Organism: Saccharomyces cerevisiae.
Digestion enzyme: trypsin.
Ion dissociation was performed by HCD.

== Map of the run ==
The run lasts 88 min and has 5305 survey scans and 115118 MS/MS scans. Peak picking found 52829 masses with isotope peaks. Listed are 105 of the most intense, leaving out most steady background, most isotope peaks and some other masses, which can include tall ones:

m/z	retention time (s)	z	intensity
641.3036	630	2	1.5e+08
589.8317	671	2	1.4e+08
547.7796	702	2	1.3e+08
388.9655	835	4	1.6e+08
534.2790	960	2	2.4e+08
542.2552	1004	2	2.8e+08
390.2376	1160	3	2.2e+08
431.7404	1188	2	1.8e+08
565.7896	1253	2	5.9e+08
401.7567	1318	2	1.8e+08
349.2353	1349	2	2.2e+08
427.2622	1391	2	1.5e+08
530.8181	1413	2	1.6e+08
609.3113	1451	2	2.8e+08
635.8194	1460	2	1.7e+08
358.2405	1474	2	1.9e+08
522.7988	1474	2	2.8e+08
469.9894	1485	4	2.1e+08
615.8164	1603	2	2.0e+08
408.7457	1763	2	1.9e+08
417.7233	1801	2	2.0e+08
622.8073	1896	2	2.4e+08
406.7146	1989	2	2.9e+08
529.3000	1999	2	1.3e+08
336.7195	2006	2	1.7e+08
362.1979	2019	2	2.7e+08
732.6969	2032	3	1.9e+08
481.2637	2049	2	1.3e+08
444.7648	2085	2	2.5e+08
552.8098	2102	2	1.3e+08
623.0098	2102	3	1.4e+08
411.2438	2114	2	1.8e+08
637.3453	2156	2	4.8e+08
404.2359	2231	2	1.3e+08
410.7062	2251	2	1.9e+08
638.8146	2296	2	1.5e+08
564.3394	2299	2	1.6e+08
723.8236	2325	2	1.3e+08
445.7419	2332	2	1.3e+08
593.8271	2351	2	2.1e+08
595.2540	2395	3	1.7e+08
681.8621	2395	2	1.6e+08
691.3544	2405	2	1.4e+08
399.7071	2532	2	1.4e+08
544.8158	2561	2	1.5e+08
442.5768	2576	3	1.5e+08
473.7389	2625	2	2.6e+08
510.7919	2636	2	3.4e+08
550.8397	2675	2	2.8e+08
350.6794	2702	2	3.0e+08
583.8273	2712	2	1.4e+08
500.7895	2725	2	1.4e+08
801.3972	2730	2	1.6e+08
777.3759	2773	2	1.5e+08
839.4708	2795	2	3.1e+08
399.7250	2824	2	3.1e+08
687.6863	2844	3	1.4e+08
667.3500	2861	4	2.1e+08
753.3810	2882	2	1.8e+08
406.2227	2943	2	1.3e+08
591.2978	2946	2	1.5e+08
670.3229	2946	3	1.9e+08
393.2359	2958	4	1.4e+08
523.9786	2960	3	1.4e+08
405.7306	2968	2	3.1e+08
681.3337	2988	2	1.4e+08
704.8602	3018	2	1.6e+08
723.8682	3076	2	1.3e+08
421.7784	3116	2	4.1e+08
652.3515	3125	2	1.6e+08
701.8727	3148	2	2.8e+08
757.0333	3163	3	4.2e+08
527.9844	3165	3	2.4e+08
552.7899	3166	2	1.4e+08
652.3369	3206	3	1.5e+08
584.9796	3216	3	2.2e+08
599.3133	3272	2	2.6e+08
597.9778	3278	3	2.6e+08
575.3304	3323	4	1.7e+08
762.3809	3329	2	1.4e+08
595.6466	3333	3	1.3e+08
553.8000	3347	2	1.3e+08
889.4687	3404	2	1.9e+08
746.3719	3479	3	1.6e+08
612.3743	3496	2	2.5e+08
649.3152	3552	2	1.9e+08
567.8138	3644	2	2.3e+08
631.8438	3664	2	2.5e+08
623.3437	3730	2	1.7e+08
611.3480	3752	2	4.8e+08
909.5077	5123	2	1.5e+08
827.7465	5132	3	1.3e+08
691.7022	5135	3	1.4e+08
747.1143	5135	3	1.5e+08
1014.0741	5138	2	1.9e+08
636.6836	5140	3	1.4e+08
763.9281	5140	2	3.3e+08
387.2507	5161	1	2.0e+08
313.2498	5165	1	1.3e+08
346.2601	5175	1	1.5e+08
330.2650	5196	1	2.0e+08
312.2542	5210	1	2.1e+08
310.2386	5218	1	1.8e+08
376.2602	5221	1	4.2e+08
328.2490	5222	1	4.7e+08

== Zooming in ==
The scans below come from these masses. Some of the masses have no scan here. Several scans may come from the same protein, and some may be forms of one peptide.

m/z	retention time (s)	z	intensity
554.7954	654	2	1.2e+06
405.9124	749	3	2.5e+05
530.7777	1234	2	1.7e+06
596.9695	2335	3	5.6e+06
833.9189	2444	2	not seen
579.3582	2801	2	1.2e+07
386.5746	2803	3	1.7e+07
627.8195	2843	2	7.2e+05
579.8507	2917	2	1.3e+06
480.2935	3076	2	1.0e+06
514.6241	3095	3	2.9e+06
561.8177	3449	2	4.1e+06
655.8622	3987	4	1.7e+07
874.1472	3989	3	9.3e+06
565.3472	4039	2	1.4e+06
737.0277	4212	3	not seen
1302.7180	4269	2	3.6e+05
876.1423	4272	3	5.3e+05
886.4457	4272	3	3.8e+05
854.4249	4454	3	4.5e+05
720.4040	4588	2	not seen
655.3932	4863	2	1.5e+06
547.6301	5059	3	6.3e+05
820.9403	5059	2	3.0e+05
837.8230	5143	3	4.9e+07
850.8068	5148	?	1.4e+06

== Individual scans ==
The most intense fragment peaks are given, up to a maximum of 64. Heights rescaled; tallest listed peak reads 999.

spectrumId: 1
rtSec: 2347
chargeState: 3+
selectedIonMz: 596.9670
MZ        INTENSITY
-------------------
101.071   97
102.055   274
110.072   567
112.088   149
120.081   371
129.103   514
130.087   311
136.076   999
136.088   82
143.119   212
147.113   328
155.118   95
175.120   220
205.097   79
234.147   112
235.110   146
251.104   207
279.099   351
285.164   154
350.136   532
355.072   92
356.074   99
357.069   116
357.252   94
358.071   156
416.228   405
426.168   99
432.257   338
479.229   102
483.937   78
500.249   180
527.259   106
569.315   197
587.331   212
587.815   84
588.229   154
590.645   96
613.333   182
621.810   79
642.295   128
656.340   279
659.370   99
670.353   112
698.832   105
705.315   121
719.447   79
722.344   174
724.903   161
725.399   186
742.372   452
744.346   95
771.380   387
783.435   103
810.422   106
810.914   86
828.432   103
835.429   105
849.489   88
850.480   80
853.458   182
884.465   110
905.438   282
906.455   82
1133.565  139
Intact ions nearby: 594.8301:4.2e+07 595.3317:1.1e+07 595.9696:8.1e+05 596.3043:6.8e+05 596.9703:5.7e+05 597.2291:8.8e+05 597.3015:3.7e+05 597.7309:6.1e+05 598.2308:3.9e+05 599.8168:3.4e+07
Top candidate: RLDDLEYIDSHGISR (high, 90%)
Source protein: ABC1 family protein MCP2 (MCP2, Q06567)
Identified fragments:
* 102.055 = imm(E)
* 110.072 = imm(H)
* 112.088 = imm(R-NH3)
* 136.076 = imm(Y)
* 175.120 = y1+
* 285.164 = y5++
* 432.257 = y4+
* 500.249 = b4+
* 569.315 = y5+
* 613.333 = b5+
* 656.340 = y6+
* 698.832 = b12-H2O++
* 742.372 = b6+
* 771.380 = y7+
* 884.465 = y8+
* 905.438 = b7+
* 1133.565 = b9+

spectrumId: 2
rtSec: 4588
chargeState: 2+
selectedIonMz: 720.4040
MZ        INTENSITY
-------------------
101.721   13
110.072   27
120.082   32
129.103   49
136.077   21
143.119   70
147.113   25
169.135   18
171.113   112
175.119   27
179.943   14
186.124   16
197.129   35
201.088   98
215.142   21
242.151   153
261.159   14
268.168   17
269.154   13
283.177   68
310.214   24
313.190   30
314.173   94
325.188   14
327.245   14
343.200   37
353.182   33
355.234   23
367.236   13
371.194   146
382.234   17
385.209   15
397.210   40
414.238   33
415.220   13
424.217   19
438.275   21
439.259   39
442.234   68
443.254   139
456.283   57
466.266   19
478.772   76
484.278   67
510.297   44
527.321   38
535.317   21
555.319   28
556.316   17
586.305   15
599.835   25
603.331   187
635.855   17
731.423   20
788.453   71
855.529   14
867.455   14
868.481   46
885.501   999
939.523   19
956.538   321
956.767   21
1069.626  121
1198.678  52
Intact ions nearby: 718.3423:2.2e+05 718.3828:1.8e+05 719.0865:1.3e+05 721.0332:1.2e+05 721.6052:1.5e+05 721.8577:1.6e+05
Top candidate: GLAELAPGKPVTMR (high, 90%)
Source protein: Aconitate hydratase, mitochondrial (ACO1, P19414)
Identified fragments:
* 143.119 = a2+
* 169.135 = internal PV-CO
* 171.113 = b2+
* 175.119 = y1+
* 186.124 = internal GK
* 197.129 = internal PV
* 201.088 = internal AE
* 242.151 = b3+
* 283.177 = internal PGK
* 314.173 = internal LAE
* 343.200 = a4+
* 353.182 = b4-H2O+
* 371.194 = b4+
* 385.209 = internal AELA
* 443.254 = y8++
* 456.283 = a5+
* 466.266 = b5-H2O+
* 478.772 = y9++
* 484.278 = b5+
* 527.321 = a6+
* 535.317 = y10++
* 555.319 = b6+
* 586.305 = y5-NH3+
* 599.835 = y11++
* 603.331 = y5+
* 731.423 = y6+
* 788.453 = y7+
* 868.481 = y8-NH3+
* 885.501 = y8+
* 956.538 = y9+
* 1069.626 = y10+
* 1198.678 = y11+

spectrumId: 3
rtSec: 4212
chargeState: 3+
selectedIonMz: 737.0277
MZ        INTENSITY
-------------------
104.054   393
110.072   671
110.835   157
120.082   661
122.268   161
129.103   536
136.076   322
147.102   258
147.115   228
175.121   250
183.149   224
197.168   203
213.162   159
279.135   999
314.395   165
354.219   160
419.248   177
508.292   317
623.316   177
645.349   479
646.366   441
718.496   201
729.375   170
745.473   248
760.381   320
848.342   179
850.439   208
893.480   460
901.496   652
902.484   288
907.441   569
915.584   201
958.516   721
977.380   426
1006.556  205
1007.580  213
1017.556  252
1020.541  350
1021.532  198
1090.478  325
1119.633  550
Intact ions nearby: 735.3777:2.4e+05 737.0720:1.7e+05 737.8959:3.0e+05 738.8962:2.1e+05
Top candidate: DNGYHNFEIVLFDHGLYR (high, 90%)
Source protein: ABC1 family protein MCP2 (MCP2, Q06567)
Identified fragments:
* 110.072 = imm(H)
* 120.082 = imm(F)
* 136.076 = imm(Y)
* 175.121 = y1+
* 508.292 = y4+
* 645.349 = y5+
* 760.381 = y6+
* 848.342 = b7+
* 907.441 = y7+
* 977.380 = b8+
* 1020.541 = y8+
* 1090.478 = b9+

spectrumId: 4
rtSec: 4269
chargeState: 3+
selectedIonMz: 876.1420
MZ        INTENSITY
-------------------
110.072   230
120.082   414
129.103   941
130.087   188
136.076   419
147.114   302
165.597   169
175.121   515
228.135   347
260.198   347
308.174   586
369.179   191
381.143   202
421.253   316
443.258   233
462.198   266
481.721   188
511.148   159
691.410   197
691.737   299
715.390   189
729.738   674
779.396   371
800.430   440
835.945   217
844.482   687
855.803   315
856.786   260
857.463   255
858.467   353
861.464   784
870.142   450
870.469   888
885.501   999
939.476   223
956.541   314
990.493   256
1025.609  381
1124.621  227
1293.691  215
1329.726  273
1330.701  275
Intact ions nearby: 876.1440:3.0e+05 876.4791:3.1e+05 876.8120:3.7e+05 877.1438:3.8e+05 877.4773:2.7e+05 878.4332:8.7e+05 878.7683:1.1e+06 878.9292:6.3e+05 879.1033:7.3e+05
Top candidate: INPDDRIDILGLAELAPGKPVTMR plus a sodium ion in place of a proton (+21.982 Da), site not determined (low, 40%)
Source protein: Aconitate hydratase, mitochondrial (ACO1, P19414), if the peptide is right
Identified fragments:
* 175.121 = y1+
* 228.135 = b2+
* 443.258 = y8++
* 462.198 = b4+
* 779.396 = b14++
* 800.430 = y22+++
* 835.945 = b15++
* 870.142 = parent-H2O+++
* 870.469 = parent-NH3+++
* 885.501 = y8+
* 956.541 = y9+
* 1025.609 = y19++

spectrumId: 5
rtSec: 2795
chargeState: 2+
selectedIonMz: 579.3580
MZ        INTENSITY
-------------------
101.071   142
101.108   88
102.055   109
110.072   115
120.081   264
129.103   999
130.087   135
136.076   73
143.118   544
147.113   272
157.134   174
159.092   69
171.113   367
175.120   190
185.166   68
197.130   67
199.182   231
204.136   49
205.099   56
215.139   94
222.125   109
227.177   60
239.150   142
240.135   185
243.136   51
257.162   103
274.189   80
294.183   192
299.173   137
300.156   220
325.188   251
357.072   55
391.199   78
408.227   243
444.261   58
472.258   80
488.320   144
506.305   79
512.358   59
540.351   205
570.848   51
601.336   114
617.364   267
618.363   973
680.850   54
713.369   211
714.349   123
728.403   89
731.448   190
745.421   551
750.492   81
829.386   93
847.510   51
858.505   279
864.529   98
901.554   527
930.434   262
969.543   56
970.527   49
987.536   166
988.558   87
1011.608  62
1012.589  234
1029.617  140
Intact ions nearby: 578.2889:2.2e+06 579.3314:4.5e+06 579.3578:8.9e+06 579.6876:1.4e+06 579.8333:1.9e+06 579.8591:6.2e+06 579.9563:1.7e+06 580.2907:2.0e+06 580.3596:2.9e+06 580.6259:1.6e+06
Top candidate: KQGLLPLNFK (very high, 99%)
Source protein: Aconitate hydratase, mitochondrial (ACO1, P19414)
Identified fragments:
* 101.071 = imm(Q)
* 101.108 = a1+
* 120.081 = imm(F)
* 129.103 = y1-H2O+
* 130.087 = y1-NH3+
* 147.113 = y1+
* 239.150 = b2-H2O+
* 240.135 = b2-NH3+
* 257.162 = b2+
* 294.183 = y2+
* 299.173 = internal QGL
* 325.188 = internal PLN
* 391.199 = y3-NH3+
* 408.227 = y3+
* 472.258 = internal PLNF
* 506.305 = b9++
* 512.358 = a5+
* 540.351 = b5+
* 570.848 = parent-NH3++
* 601.336 = y5-NH3+
* 618.363 = y5+
* 731.448 = y6+
* 750.492 = b7+
* 847.510 = b8-NH3+
* 864.529 = b8+
* 901.554 = y8+
* 1011.608 = b9+
* 1012.589 = y9-NH3+
* 1029.617 = y9+
Likely interfering peptide: GLEIQETLVR/2 at m/z 579.33, with b2+ 171.113, y1+ 175.120, y2+ 274.189, b3+ 300.156, y4+ 488.320, y5+ 617.364, y6+ 745.421, y7+ 858.505

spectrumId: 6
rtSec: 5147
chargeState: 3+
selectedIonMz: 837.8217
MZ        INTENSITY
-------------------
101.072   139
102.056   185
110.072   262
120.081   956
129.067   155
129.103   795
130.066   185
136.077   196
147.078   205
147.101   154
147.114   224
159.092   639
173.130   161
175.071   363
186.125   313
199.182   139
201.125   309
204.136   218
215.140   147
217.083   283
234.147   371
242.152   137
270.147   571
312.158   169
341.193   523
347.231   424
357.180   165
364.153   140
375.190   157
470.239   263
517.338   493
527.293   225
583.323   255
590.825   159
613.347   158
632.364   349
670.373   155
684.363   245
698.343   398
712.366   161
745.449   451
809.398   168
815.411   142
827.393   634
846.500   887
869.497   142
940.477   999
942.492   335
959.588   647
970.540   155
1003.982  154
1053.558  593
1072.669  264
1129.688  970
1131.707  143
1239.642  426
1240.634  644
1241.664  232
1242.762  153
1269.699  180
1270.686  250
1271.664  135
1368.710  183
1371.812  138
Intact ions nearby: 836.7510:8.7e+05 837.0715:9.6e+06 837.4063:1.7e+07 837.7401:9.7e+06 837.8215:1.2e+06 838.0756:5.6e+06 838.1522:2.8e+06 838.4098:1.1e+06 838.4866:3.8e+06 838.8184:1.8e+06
Top candidate: GKPNSTVLATTAGALGLLTLDGIISK (very high, 98%)
Source protein: Mitochondrial outer membrane protein OM14 (OM14, P38325)
Identified fragments:
* 129.103 = y1-H2O+
* 147.114 = y1+
* 186.125 = b2+
* 234.147 = y2+
* 242.152 = internal GAL
* 347.231 = y3+
* 517.338 = y5+
* 527.293 = b11-NH3++
* 590.825 = b13-H2O++
* 632.364 = y6+
* 684.363 = b7+
* 745.449 = y7+
* 846.500 = y8+
* 959.588 = y9+
* 1053.558 = b11-NH3+
* 1072.669 = y10+
* 1129.688 = y11+
* 1242.762 = y12+
* 1269.699 = b14+

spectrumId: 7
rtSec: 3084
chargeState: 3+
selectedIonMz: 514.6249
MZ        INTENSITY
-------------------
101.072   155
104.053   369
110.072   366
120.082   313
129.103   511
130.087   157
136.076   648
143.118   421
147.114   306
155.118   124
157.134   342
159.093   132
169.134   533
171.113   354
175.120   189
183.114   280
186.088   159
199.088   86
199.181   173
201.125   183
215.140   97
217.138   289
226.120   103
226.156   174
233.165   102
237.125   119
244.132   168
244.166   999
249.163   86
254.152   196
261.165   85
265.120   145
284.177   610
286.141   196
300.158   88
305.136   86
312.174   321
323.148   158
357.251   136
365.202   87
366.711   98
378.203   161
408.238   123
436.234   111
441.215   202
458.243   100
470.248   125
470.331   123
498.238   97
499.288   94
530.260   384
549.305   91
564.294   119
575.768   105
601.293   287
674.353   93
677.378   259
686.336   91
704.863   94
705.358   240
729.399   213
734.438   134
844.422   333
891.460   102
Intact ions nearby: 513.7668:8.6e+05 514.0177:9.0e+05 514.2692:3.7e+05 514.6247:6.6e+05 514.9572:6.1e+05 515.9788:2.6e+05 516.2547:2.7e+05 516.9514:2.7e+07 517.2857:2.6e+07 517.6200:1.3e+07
Top candidate: LGQHIGAMTYLLPK (very high, 99%)
Source protein: ABC1 family protein MCP2 (MCP2, Q06567)
Identified fragments:
* 101.072 = imm(Q)
* 104.053 = imm(M)
* 110.072 = imm(H)
* 129.103 = y1-H2O+
* 130.087 = y1-NH3+
* 136.076 = imm(Y)
* 143.118 = a2+
* 147.114 = y1+
* 171.113 = b2+
* 226.156 = y2-H2O+
* 244.166 = y2+
* 323.148 = internal GQH
* 357.251 = y3+
* 378.203 = internal TYL
* 408.238 = a4+
* 436.234 = b4+
* 470.331 = y4+
* 549.305 = b5+
* 677.378 = b7+
* 734.438 = y6+
* 891.460 = b9-H2O+

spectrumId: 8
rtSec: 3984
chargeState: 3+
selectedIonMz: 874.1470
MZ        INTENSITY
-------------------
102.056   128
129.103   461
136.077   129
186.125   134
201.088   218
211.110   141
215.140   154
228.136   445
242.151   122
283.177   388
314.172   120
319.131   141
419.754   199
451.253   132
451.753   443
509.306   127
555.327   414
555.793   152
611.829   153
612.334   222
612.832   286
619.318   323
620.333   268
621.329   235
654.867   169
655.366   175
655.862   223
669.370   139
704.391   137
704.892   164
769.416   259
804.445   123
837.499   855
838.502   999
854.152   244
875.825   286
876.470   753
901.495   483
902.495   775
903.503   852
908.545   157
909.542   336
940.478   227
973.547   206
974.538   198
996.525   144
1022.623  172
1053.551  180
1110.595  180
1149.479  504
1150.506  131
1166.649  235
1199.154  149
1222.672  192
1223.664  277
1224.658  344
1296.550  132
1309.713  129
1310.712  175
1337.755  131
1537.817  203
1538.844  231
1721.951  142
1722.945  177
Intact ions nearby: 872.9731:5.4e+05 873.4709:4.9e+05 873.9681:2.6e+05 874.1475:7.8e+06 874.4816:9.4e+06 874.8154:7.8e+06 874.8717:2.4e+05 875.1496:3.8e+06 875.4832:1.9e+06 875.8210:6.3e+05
Top candidate: INPDDRIDILGLAELAPGKPVTM[+15.9949]R (high, 90%)
Source protein: Aconitate hydratase, mitochondrial (ACO1, P19414)
Identified fragments:
* 102.056 = imm(E)
* 211.110 = b2-NH3+
* 228.136 = b2+
* 451.253 = y8++
* 555.327 = y5-CH4SO+
* 611.829 = b11++
* 612.334 = b11++ isotope
* 612.832 = b11++ 2nd isotope
* 804.445 = y7+
* 837.499 = y8-CH4SO+
* 901.495 = y8+
* 1223.664 = b23++
* 1310.712 = parent++

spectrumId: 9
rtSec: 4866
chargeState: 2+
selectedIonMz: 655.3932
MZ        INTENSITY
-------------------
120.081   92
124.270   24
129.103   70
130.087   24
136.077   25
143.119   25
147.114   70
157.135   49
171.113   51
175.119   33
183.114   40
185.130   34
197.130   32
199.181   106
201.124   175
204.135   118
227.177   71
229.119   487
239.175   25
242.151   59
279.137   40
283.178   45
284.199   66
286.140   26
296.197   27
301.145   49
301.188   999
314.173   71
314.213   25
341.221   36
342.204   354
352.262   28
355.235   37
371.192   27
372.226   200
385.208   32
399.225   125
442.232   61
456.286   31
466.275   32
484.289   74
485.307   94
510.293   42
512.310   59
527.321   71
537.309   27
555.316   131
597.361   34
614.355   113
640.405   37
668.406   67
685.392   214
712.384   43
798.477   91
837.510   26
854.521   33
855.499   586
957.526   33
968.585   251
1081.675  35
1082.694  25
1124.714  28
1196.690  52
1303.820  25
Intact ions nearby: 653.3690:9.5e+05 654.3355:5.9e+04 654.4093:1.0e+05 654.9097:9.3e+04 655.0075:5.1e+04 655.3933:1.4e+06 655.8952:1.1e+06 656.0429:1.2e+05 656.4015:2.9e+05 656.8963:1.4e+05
Top candidate: IDILGLAELAPGK (very high, 99%)
Source protein: Aconitate hydratase, mitochondrial (ACO1, P19414)
Identified fragments:
* 129.103 = y1-H2O+
* 130.087 = y1-NH3+
* 143.119 = internal LG-CO
* 147.114 = y1+
* 157.135 = internal LA-CO
* 171.113 = internal LG
* 185.130 = internal LA
* 199.181 = internal IL-CO
* 201.124 = a2+
* 204.135 = y2+
* 227.177 = internal IL
* 229.119 = b2+
* 242.151 = internal GLA
* 283.178 = y3-H2O+
* 284.199 = internal ILG
* 301.188 = y3+
* 314.173 = internal LAE
* 314.213 = a3+
* 342.204 = b3+
* 355.235 = internal LGLA
* 371.192 = internal GLAE
* 372.226 = y4+
* 385.208 = internal AELA
* 399.225 = internal DILG
* 485.307 = y5+
* 512.310 = b5+
* 614.355 = y6+
* 685.392 = y7+
* 798.477 = y8+
* 855.499 = y9+
* 968.585 = y10+
* 1081.675 = y11+
* 1196.690 = y12+

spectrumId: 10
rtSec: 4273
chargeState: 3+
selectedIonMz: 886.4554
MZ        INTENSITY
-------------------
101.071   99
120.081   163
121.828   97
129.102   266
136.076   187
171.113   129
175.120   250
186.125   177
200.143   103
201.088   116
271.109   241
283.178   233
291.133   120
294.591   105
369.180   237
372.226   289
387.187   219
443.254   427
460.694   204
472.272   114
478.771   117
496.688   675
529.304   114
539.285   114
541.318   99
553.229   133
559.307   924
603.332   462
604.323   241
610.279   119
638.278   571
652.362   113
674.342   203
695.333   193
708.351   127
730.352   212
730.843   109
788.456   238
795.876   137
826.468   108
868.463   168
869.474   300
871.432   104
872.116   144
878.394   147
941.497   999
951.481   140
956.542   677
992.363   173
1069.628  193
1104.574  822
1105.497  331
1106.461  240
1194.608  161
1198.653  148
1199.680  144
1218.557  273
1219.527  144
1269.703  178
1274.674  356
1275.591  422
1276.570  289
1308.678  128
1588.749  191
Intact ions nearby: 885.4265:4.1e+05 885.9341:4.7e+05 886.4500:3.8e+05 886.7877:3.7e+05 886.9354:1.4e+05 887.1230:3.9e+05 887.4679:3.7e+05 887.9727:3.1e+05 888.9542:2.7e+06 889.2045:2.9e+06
Compared with scan 2, the neutral mass is about 1217.55 Da heavier. Recurring here: scan 2's y1+, y5+, y7+, y8++, y9+, y9++, y10+ and y11+. Shifted by that mass: scan 2's b4+ to 1588.749 (b14+ here).
Top candidate: INPDDRIDILGLAELAPGKPVTMR plus an iron(III) ion in place of three protons (+52.911 Da), site not determined (high, 90%)
Source protein: Aconitate hydratase, mitochondrial (ACO1, P19414)
Identified fragments:
* 175.120 = y1+
* 283.178 = internal PGK
* 443.254 = y8++
* 478.771 = y9++
* 496.688 = b8++
* 553.229 = b9++
* 603.332 = y5+
* 638.278 = b11++
* 730.352 = b13++
* 788.456 = y7+
* 868.463 = y8-NH3+
* 878.394 = b16-NH3++
* 956.542 = y9+
* 992.363 = b8+
* 1069.628 = y10+
* 1198.653 = y11+
* 1218.557 = b10+
* 1269.703 = y12+
* 1588.749 = b14+

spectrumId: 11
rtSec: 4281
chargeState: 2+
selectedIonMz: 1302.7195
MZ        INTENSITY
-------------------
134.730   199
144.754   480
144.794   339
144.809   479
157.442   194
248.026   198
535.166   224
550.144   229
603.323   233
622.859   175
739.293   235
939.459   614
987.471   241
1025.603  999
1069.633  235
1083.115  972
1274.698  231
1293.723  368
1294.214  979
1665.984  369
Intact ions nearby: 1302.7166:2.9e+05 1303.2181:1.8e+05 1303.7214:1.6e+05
Top candidate: INPDDRIDILGLAELAPGKPVTMR (low, 60%)
Source protein: Aconitate hydratase, mitochondrial (ACO1, P19414), if the peptide is right
Identified fragments:
* 939.459 = b8+
* 1025.603 = y19++
* 1069.633 = y10+
* 1083.115 = y20++
* 1293.723 = parent-H2O++
* 1294.214 = parent-NH3++
* 1665.984 = y16+

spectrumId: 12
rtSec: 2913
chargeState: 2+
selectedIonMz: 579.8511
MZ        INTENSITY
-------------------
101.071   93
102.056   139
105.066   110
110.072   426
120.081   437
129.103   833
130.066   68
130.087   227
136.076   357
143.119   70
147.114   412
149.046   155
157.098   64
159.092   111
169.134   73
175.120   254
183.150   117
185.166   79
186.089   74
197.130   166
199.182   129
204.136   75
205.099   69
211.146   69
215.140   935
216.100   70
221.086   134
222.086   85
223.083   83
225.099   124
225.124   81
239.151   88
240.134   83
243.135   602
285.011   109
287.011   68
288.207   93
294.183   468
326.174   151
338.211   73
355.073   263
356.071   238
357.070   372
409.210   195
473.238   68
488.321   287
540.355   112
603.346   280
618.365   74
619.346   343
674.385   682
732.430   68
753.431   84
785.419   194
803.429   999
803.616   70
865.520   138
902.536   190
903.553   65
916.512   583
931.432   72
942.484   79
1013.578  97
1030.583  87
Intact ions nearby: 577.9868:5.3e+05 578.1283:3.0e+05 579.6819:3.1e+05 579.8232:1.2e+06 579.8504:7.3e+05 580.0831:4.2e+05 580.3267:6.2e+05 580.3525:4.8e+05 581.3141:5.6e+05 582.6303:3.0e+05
Against scan 5, the neutral mass is about 0.99 Da heavier. The peaks in common include scan 5's b5+, y1+ and y2+. Shifted by that mass: that scan's b8+ to 865.520, y3+ to 409.210, y5+ to 619.346, y6+ to 732.430, y8+ to 902.536.
Top candidate: KQGLLPLN[+0.9840]FK (very high, 99%)
Source protein: Aconitate hydratase, mitochondrial (ACO1, P19414)
Identified fragments:
* 101.071 = imm(Q)
* 120.081 = imm(F)
* 129.103 = y1-H2O+
* 130.087 = y1-NH3+
* 147.114 = y1+
* 239.151 = b2-H2O+
* 240.134 = b2-NH3+
* 294.183 = y2+
* 326.174 = internal PLN[+0.9840]
* 409.210 = y3+
* 540.355 = b5+
* 619.346 = y5+
* 732.430 = y6+
* 865.520 = b8+
* 902.536 = y8+
* 1013.578 = y9-NH3+
* 1030.583 = y9+

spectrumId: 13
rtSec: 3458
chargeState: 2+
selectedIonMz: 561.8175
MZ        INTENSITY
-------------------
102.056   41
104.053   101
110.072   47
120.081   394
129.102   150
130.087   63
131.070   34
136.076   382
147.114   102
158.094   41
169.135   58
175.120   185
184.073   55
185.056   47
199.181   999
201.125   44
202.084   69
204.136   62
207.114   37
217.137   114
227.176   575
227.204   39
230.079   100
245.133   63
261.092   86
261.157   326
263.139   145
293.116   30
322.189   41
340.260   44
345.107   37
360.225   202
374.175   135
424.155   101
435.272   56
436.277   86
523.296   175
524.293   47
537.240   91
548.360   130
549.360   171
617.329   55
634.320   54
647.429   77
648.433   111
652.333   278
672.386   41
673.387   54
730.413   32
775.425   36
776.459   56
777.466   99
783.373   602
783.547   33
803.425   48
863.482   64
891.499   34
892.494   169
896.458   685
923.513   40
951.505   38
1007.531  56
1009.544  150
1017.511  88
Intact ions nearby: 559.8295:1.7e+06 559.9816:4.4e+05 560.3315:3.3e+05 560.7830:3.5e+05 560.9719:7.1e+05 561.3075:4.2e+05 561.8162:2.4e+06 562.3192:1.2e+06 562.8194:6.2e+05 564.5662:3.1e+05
Top candidate: ILIMEYVGGK (very high, 99%)
Source protein: ABC1 family protein MCP2 (MCP2, Q06567)
Identified fragments:
* 102.056 = imm(E)
* 104.053 = imm(M)
* 129.102 = y1-H2O+
* 130.087 = y1-NH3+
* 136.076 = imm(Y)
* 147.114 = y1+
* 199.181 = a2+
* 204.136 = y2+
* 217.137 = internal IM-CO
* 227.176 = b2+
* 245.133 = internal IM
* 261.092 = internal ME
* 261.157 = y3+
* 263.139 = internal YV
* 293.116 = internal EY
* 340.260 = b3+
* 360.225 = y4+
* 374.175 = internal IME
* 424.155 = internal MEY
* 537.240 = internal IMEY
* 634.320 = y6-H2O+
* 652.333 = y6+
* 783.373 = y7+
* 896.458 = y8+
* 1009.544 = y9+

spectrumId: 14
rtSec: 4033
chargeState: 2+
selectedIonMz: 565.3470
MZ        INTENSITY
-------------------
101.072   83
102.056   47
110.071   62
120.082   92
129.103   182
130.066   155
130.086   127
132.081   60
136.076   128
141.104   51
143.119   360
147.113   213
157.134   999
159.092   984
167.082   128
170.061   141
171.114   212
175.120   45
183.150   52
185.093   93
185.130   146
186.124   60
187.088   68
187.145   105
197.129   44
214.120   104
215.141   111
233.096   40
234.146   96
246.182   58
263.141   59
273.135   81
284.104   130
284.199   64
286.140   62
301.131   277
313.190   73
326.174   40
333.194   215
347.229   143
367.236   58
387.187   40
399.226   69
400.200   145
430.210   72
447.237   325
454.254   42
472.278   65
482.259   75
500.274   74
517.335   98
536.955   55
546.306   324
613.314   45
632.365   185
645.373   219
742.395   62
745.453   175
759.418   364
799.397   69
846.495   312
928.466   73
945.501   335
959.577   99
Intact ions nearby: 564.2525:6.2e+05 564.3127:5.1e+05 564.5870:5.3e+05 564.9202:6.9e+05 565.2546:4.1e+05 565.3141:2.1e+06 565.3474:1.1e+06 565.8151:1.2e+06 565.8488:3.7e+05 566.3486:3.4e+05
Compared with scan 6, the neutral mass is about 1381.76 Da lighter. The peaks in common include that scan's y1+, y2+, y3+, y5+, y6+, y7+, y8+ and y9+.
Top candidate: GLLTLDGIISK (very high, 99%)
Source protein: Mitochondrial outer membrane protein OM14 (OM14, P38325)
Identified fragments:
* 129.103 = y1-H2O+
* 130.086 = y1-NH3+
* 143.119 = a2+
* 147.113 = y1+
* 171.114 = b2+
* 234.146 = y2+
* 284.199 = b3+
* 286.140 = internal LDG
* 347.229 = y3+
* 367.236 = b4-H2O+
* 387.187 = internal TLDG
* 399.226 = internal LDGI
* 517.335 = y5+
* 632.365 = y6+
* 745.453 = y7+
* 846.495 = y8+
* 959.577 = y9+

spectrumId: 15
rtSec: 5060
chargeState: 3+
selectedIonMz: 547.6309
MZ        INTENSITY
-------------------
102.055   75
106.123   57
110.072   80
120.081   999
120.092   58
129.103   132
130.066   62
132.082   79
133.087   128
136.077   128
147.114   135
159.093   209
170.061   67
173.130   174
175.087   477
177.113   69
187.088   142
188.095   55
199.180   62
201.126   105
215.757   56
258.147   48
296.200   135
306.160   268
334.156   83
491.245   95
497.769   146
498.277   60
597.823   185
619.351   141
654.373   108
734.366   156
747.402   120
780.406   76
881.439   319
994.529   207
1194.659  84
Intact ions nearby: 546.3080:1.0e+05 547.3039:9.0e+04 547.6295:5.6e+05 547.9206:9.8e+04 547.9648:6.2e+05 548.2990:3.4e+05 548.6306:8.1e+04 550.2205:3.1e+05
Top candidate: FWLSLLFDKDQTK (very high, 99%)
Source protein: ABC1 family protein MCP2 (MCP2, Q06567)
Identified fragments:
* 120.081 = imm(F)
* 129.103 = y1-H2O+
* 147.114 = y1+
* 159.093 = imm(W)
* 173.130 = internal LS-CO
* 201.126 = internal LS
* 306.160 = a2+
* 334.156 = b2+
* 491.245 = y4+
* 497.769 = y8++
* 597.823 = y10++
* 619.351 = y5+
* 654.373 = y11++
* 734.366 = y6+
* 747.402 = y12++
* 881.439 = y7+
* 994.529 = y8+
* 1194.659 = y10+

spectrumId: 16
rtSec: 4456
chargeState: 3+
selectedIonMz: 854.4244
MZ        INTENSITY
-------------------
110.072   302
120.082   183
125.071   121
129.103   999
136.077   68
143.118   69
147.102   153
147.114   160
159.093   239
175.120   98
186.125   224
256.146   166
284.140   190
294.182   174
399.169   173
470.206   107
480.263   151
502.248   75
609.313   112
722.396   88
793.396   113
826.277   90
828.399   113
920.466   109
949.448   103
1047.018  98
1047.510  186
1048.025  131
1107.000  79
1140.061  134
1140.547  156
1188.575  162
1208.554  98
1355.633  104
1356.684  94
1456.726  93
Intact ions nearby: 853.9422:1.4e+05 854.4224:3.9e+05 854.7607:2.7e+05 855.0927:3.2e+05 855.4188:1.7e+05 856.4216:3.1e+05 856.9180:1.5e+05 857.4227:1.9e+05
Top candidate: GKPWDAVLTHTFNDEQIEWFK (very high, 99%)
Source protein: Aconitate hydratase, mitochondrial (ACO1, P19414)
Identified fragments:
* 110.072 = imm(H)
* 120.082 = imm(F)
* 129.103 = y1-H2O+
* 147.114 = y1+
* 159.093 = imm(W)
* 186.125 = b2+
* 294.182 = y2+
* 399.169 = internal PWD
* 470.206 = internal PWDA
* 480.263 = y3+
* 609.313 = y4+
* 722.396 = y5+
* 1047.018 = y17++
* 1140.061 = y18++
* 1188.575 = y19++
* 1208.554 = y9+
* 1355.633 = y10+

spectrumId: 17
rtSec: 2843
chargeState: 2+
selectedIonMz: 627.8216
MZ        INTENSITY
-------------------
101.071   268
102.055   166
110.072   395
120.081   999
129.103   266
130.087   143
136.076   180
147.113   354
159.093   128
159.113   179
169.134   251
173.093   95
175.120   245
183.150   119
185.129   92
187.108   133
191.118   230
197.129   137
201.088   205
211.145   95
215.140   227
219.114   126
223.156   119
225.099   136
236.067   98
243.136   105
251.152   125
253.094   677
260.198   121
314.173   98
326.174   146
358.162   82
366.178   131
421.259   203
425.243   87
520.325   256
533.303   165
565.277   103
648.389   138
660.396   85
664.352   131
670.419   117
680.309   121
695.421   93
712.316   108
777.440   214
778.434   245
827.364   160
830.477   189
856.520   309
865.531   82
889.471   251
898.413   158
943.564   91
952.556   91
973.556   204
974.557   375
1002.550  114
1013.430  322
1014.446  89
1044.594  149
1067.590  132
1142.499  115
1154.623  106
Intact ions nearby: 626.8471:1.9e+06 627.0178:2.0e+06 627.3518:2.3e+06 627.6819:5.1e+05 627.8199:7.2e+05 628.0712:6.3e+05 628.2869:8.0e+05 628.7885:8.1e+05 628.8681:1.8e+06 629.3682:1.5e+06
Top candidate: DHISMAGPWLK (very high, 99%)
Source protein: Aconitate hydratase, mitochondrial (ACO1, P19414)
Identified fragments:
* 110.072 = imm(H)
* 129.103 = y1-H2O+
* 130.087 = y1-NH3+
* 147.113 = y1+
* 159.093 = imm(W)
* 225.099 = a2+
* 253.094 = b2+
* 260.198 = y2+
* 366.178 = b3+
* 712.316 = b7+
* 889.471 = y8+
* 1002.550 = y9+

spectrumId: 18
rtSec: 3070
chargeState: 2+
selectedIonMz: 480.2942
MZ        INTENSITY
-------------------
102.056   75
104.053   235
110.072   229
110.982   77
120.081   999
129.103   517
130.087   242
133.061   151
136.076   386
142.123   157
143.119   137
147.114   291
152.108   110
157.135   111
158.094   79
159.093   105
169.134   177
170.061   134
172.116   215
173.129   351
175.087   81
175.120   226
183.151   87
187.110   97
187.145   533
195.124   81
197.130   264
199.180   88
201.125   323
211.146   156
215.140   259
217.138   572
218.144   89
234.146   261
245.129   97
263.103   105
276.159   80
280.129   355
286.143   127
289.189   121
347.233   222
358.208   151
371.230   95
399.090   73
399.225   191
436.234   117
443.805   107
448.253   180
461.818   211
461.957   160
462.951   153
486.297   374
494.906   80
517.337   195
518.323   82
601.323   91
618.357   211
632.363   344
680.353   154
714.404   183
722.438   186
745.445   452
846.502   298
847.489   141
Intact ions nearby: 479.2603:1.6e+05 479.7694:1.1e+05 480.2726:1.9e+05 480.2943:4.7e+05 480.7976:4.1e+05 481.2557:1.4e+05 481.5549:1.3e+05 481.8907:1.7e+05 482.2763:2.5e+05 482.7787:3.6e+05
Relative to scan 14, the neutral mass is about 170.11 Da lighter. Shared peaks include that scan's y1+, y2+, y3+, y5+, y6+, y7+ and y8+.
Top candidate: LTLDGIISK (very high, 99%)
Source protein: Mitochondrial outer membrane protein OM14 (OM14, P38325)
Identified fragments:
* 129.103 = y1-H2O+
* 130.087 = y1-NH3+
* 147.114 = y1+
* 187.145 = a2+
* 197.130 = b2-H2O+
* 215.140 = b2+
* 234.146 = y2+
* 286.143 = internal LDG
* 347.233 = y3+
* 371.230 = internal GIIS
* 399.225 = internal LDGI
* 517.337 = y5+
* 632.363 = y6+
* 745.445 = y7+
* 846.502 = y8+

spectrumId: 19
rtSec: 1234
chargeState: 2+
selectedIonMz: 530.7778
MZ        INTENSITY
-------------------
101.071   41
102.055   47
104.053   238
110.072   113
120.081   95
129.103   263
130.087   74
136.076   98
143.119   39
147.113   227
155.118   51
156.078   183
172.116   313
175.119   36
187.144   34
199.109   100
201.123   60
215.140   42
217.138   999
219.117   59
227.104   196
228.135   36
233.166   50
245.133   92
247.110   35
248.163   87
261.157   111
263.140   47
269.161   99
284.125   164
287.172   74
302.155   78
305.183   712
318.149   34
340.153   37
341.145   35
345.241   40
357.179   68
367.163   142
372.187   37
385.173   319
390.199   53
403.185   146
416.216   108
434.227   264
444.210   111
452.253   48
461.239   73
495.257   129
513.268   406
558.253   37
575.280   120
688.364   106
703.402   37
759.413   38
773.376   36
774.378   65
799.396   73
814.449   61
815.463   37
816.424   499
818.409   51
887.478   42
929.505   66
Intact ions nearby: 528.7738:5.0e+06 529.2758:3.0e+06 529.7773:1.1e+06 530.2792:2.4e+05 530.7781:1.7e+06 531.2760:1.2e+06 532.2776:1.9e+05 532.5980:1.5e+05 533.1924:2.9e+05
Top candidate: MIGAINAENK (very high, 99%)
Source protein: Aconitate hydratase, mitochondrial (ACO1, P19414)
Identified fragments:
* 102.055 = imm(E)
* 104.053 = imm(M)
* 129.103 = y1-H2O+
* 130.087 = y1-NH3+
* 147.113 = y1+
* 217.138 = a2+
* 245.133 = b2+
* 261.157 = y2+
* 302.155 = b3+
* 372.187 = y3-H2O+
* 390.199 = y3+
* 444.210 = y4-NH3+
* 461.239 = y4+
* 558.253 = y5-NH3+
* 575.280 = y5+
* 688.364 = y6+
* 799.396 = y8-NH3+
* 816.424 = y8+
* 929.505 = y9+

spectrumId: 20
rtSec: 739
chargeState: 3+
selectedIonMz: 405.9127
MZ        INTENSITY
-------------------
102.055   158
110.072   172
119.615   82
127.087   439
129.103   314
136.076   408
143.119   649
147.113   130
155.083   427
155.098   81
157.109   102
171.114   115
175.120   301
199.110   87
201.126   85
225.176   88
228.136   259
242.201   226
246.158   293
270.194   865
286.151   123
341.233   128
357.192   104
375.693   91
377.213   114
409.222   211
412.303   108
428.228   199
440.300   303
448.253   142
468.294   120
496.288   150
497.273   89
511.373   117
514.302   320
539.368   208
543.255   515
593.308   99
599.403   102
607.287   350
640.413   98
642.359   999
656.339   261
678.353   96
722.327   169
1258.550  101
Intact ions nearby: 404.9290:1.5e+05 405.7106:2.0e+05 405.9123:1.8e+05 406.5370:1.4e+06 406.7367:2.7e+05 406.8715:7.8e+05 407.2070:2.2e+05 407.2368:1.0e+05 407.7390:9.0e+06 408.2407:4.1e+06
Top candidate: RIAVVTQATTR (very high, 99%)
Source protein: ABC1 family protein MCP2 (MCP2, Q06567)
Identified fragments:
* 127.087 = b2-NH3++
* 157.109 = y1-H2O+
* 175.120 = y1+
* 242.201 = a2+
* 270.194 = b2+
* 341.233 = b3+
* 377.213 = y3+
* 412.303 = a4+
* 440.300 = b4+
* 448.253 = y4+
* 511.373 = a5+
* 539.368 = b5+
* 640.413 = b6+

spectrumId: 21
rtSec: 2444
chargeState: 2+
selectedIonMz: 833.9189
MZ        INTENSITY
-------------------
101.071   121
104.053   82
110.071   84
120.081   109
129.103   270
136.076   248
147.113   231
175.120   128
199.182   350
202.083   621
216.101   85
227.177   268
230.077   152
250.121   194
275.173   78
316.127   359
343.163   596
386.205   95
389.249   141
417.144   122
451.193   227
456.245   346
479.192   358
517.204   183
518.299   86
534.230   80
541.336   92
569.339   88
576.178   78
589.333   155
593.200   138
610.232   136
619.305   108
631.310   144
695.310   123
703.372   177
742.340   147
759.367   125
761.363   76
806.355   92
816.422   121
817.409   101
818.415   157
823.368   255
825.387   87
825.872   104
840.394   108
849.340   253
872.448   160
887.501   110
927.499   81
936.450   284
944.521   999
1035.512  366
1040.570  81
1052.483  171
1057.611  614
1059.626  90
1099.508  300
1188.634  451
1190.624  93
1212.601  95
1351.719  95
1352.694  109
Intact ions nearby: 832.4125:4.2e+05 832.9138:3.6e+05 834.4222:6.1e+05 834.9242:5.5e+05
Top candidate: SNNYMIGAINAENKK (very high, 99%)
Source protein: Aconitate hydratase, mitochondrial (ACO1, P19414)
Identified fragments:
* 104.053 = imm(M)
* 129.103 = y1-H2O+
* 136.076 = imm(Y)
* 147.113 = y1+
* 202.083 = b2+
* 316.127 = b3+
* 389.249 = y3+
* 451.193 = a4+
* 479.192 = b4+
* 518.299 = y4+
* 589.333 = y5+
* 593.200 = b5-NH3+
* 610.232 = b5+
* 703.372 = y6+
* 887.501 = y8+
* 927.499 = y9-NH3+
* 944.521 = y9+
* 1040.570 = y10-NH3+
* 1057.611 = y10+
* 1188.634 = y11+
* 1351.719 = y12+

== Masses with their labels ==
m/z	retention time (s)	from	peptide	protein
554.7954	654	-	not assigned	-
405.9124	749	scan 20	RIAVVTQATTR	MCP2
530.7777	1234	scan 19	MIGAINAENK	ACO1
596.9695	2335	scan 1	RLDDLEYIDSHGISR	MCP2
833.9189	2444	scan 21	SNNYMIGAINAENKK	ACO1
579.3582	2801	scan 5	KQGLLPLNFK	ACO1
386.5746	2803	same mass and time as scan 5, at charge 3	KQGLLPLNFK	ACO1
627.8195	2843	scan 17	DHISMAGPWLK	ACO1
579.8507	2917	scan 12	KQGLLPLN[+0.9840]FK	ACO1
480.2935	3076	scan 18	LTLDGIISK	OM14
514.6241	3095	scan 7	LGQHIGAMTYLLPK	MCP2
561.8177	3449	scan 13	ILIMEYVGGK	MCP2
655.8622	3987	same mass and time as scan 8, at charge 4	INPDDRIDILGLAELAPGKPVTM[+15.9949]R	ACO1
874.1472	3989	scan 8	INPDDRIDILGLAELAPGKPVTM[+15.9949]R	ACO1
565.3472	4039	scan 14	GLLTLDGIISK	OM14
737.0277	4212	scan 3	DNGYHNFEIVLFDHGLYR	MCP2
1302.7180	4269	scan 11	INPDDRIDILGLAELAPGKPVTMR (uncertain)	ACO1, if the peptide is right
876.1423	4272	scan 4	INPDDRIDILGLAELAPGKPVTMR and a sodium ion in place of a proton (+21.982 Da), position not fixed by the fragments (only a guess)	ACO1, if the peptide is right
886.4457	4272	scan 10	INPDDRIDILGLAELAPGKPVTMR with an iron(III) ion in place of three protons (+52.911 Da) (unlocalised)	ACO1
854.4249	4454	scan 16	GKPWDAVLTHTFNDEQIEWFK	ACO1
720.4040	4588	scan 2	GLAELAPGKPVTMR	ACO1
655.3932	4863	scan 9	IDILGLAELAPGK	ACO1
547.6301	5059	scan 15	FWLSLLFDKDQTK	MCP2
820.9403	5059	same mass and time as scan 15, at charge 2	FWLSLLFDKDQTK	MCP2
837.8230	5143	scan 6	GKPNSTVLATTAGALGLLTLDGIISK	OM14
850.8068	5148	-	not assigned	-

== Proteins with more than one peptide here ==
- Scans 1, 3, 7, 13, 15 and 20: 6 peptides of ABC1 family protein MCP2 (MCP2, Q06567). These scans cover residues 68-78, 126-139, 295-319, 360-377 and 390-402 of its 569 residues.
- Scans 2, 5, 8, 9, 10, 12, 16, 17, 19 and 21: 8 peptides of Aconitate hydratase, mitochondrial (ACO1, P19414). These scans cover residues 592-602, 611-625, 698-707, 715-738 and 744-764 of its 778 residues. Scans 4 and 11 may belong here too.
- Scans 6, 14 and 18: 3 peptides of Mitochondrial outer membrane protein OM14 (OM14, P38325). These scans cover residues 100-125 of its 134 residues.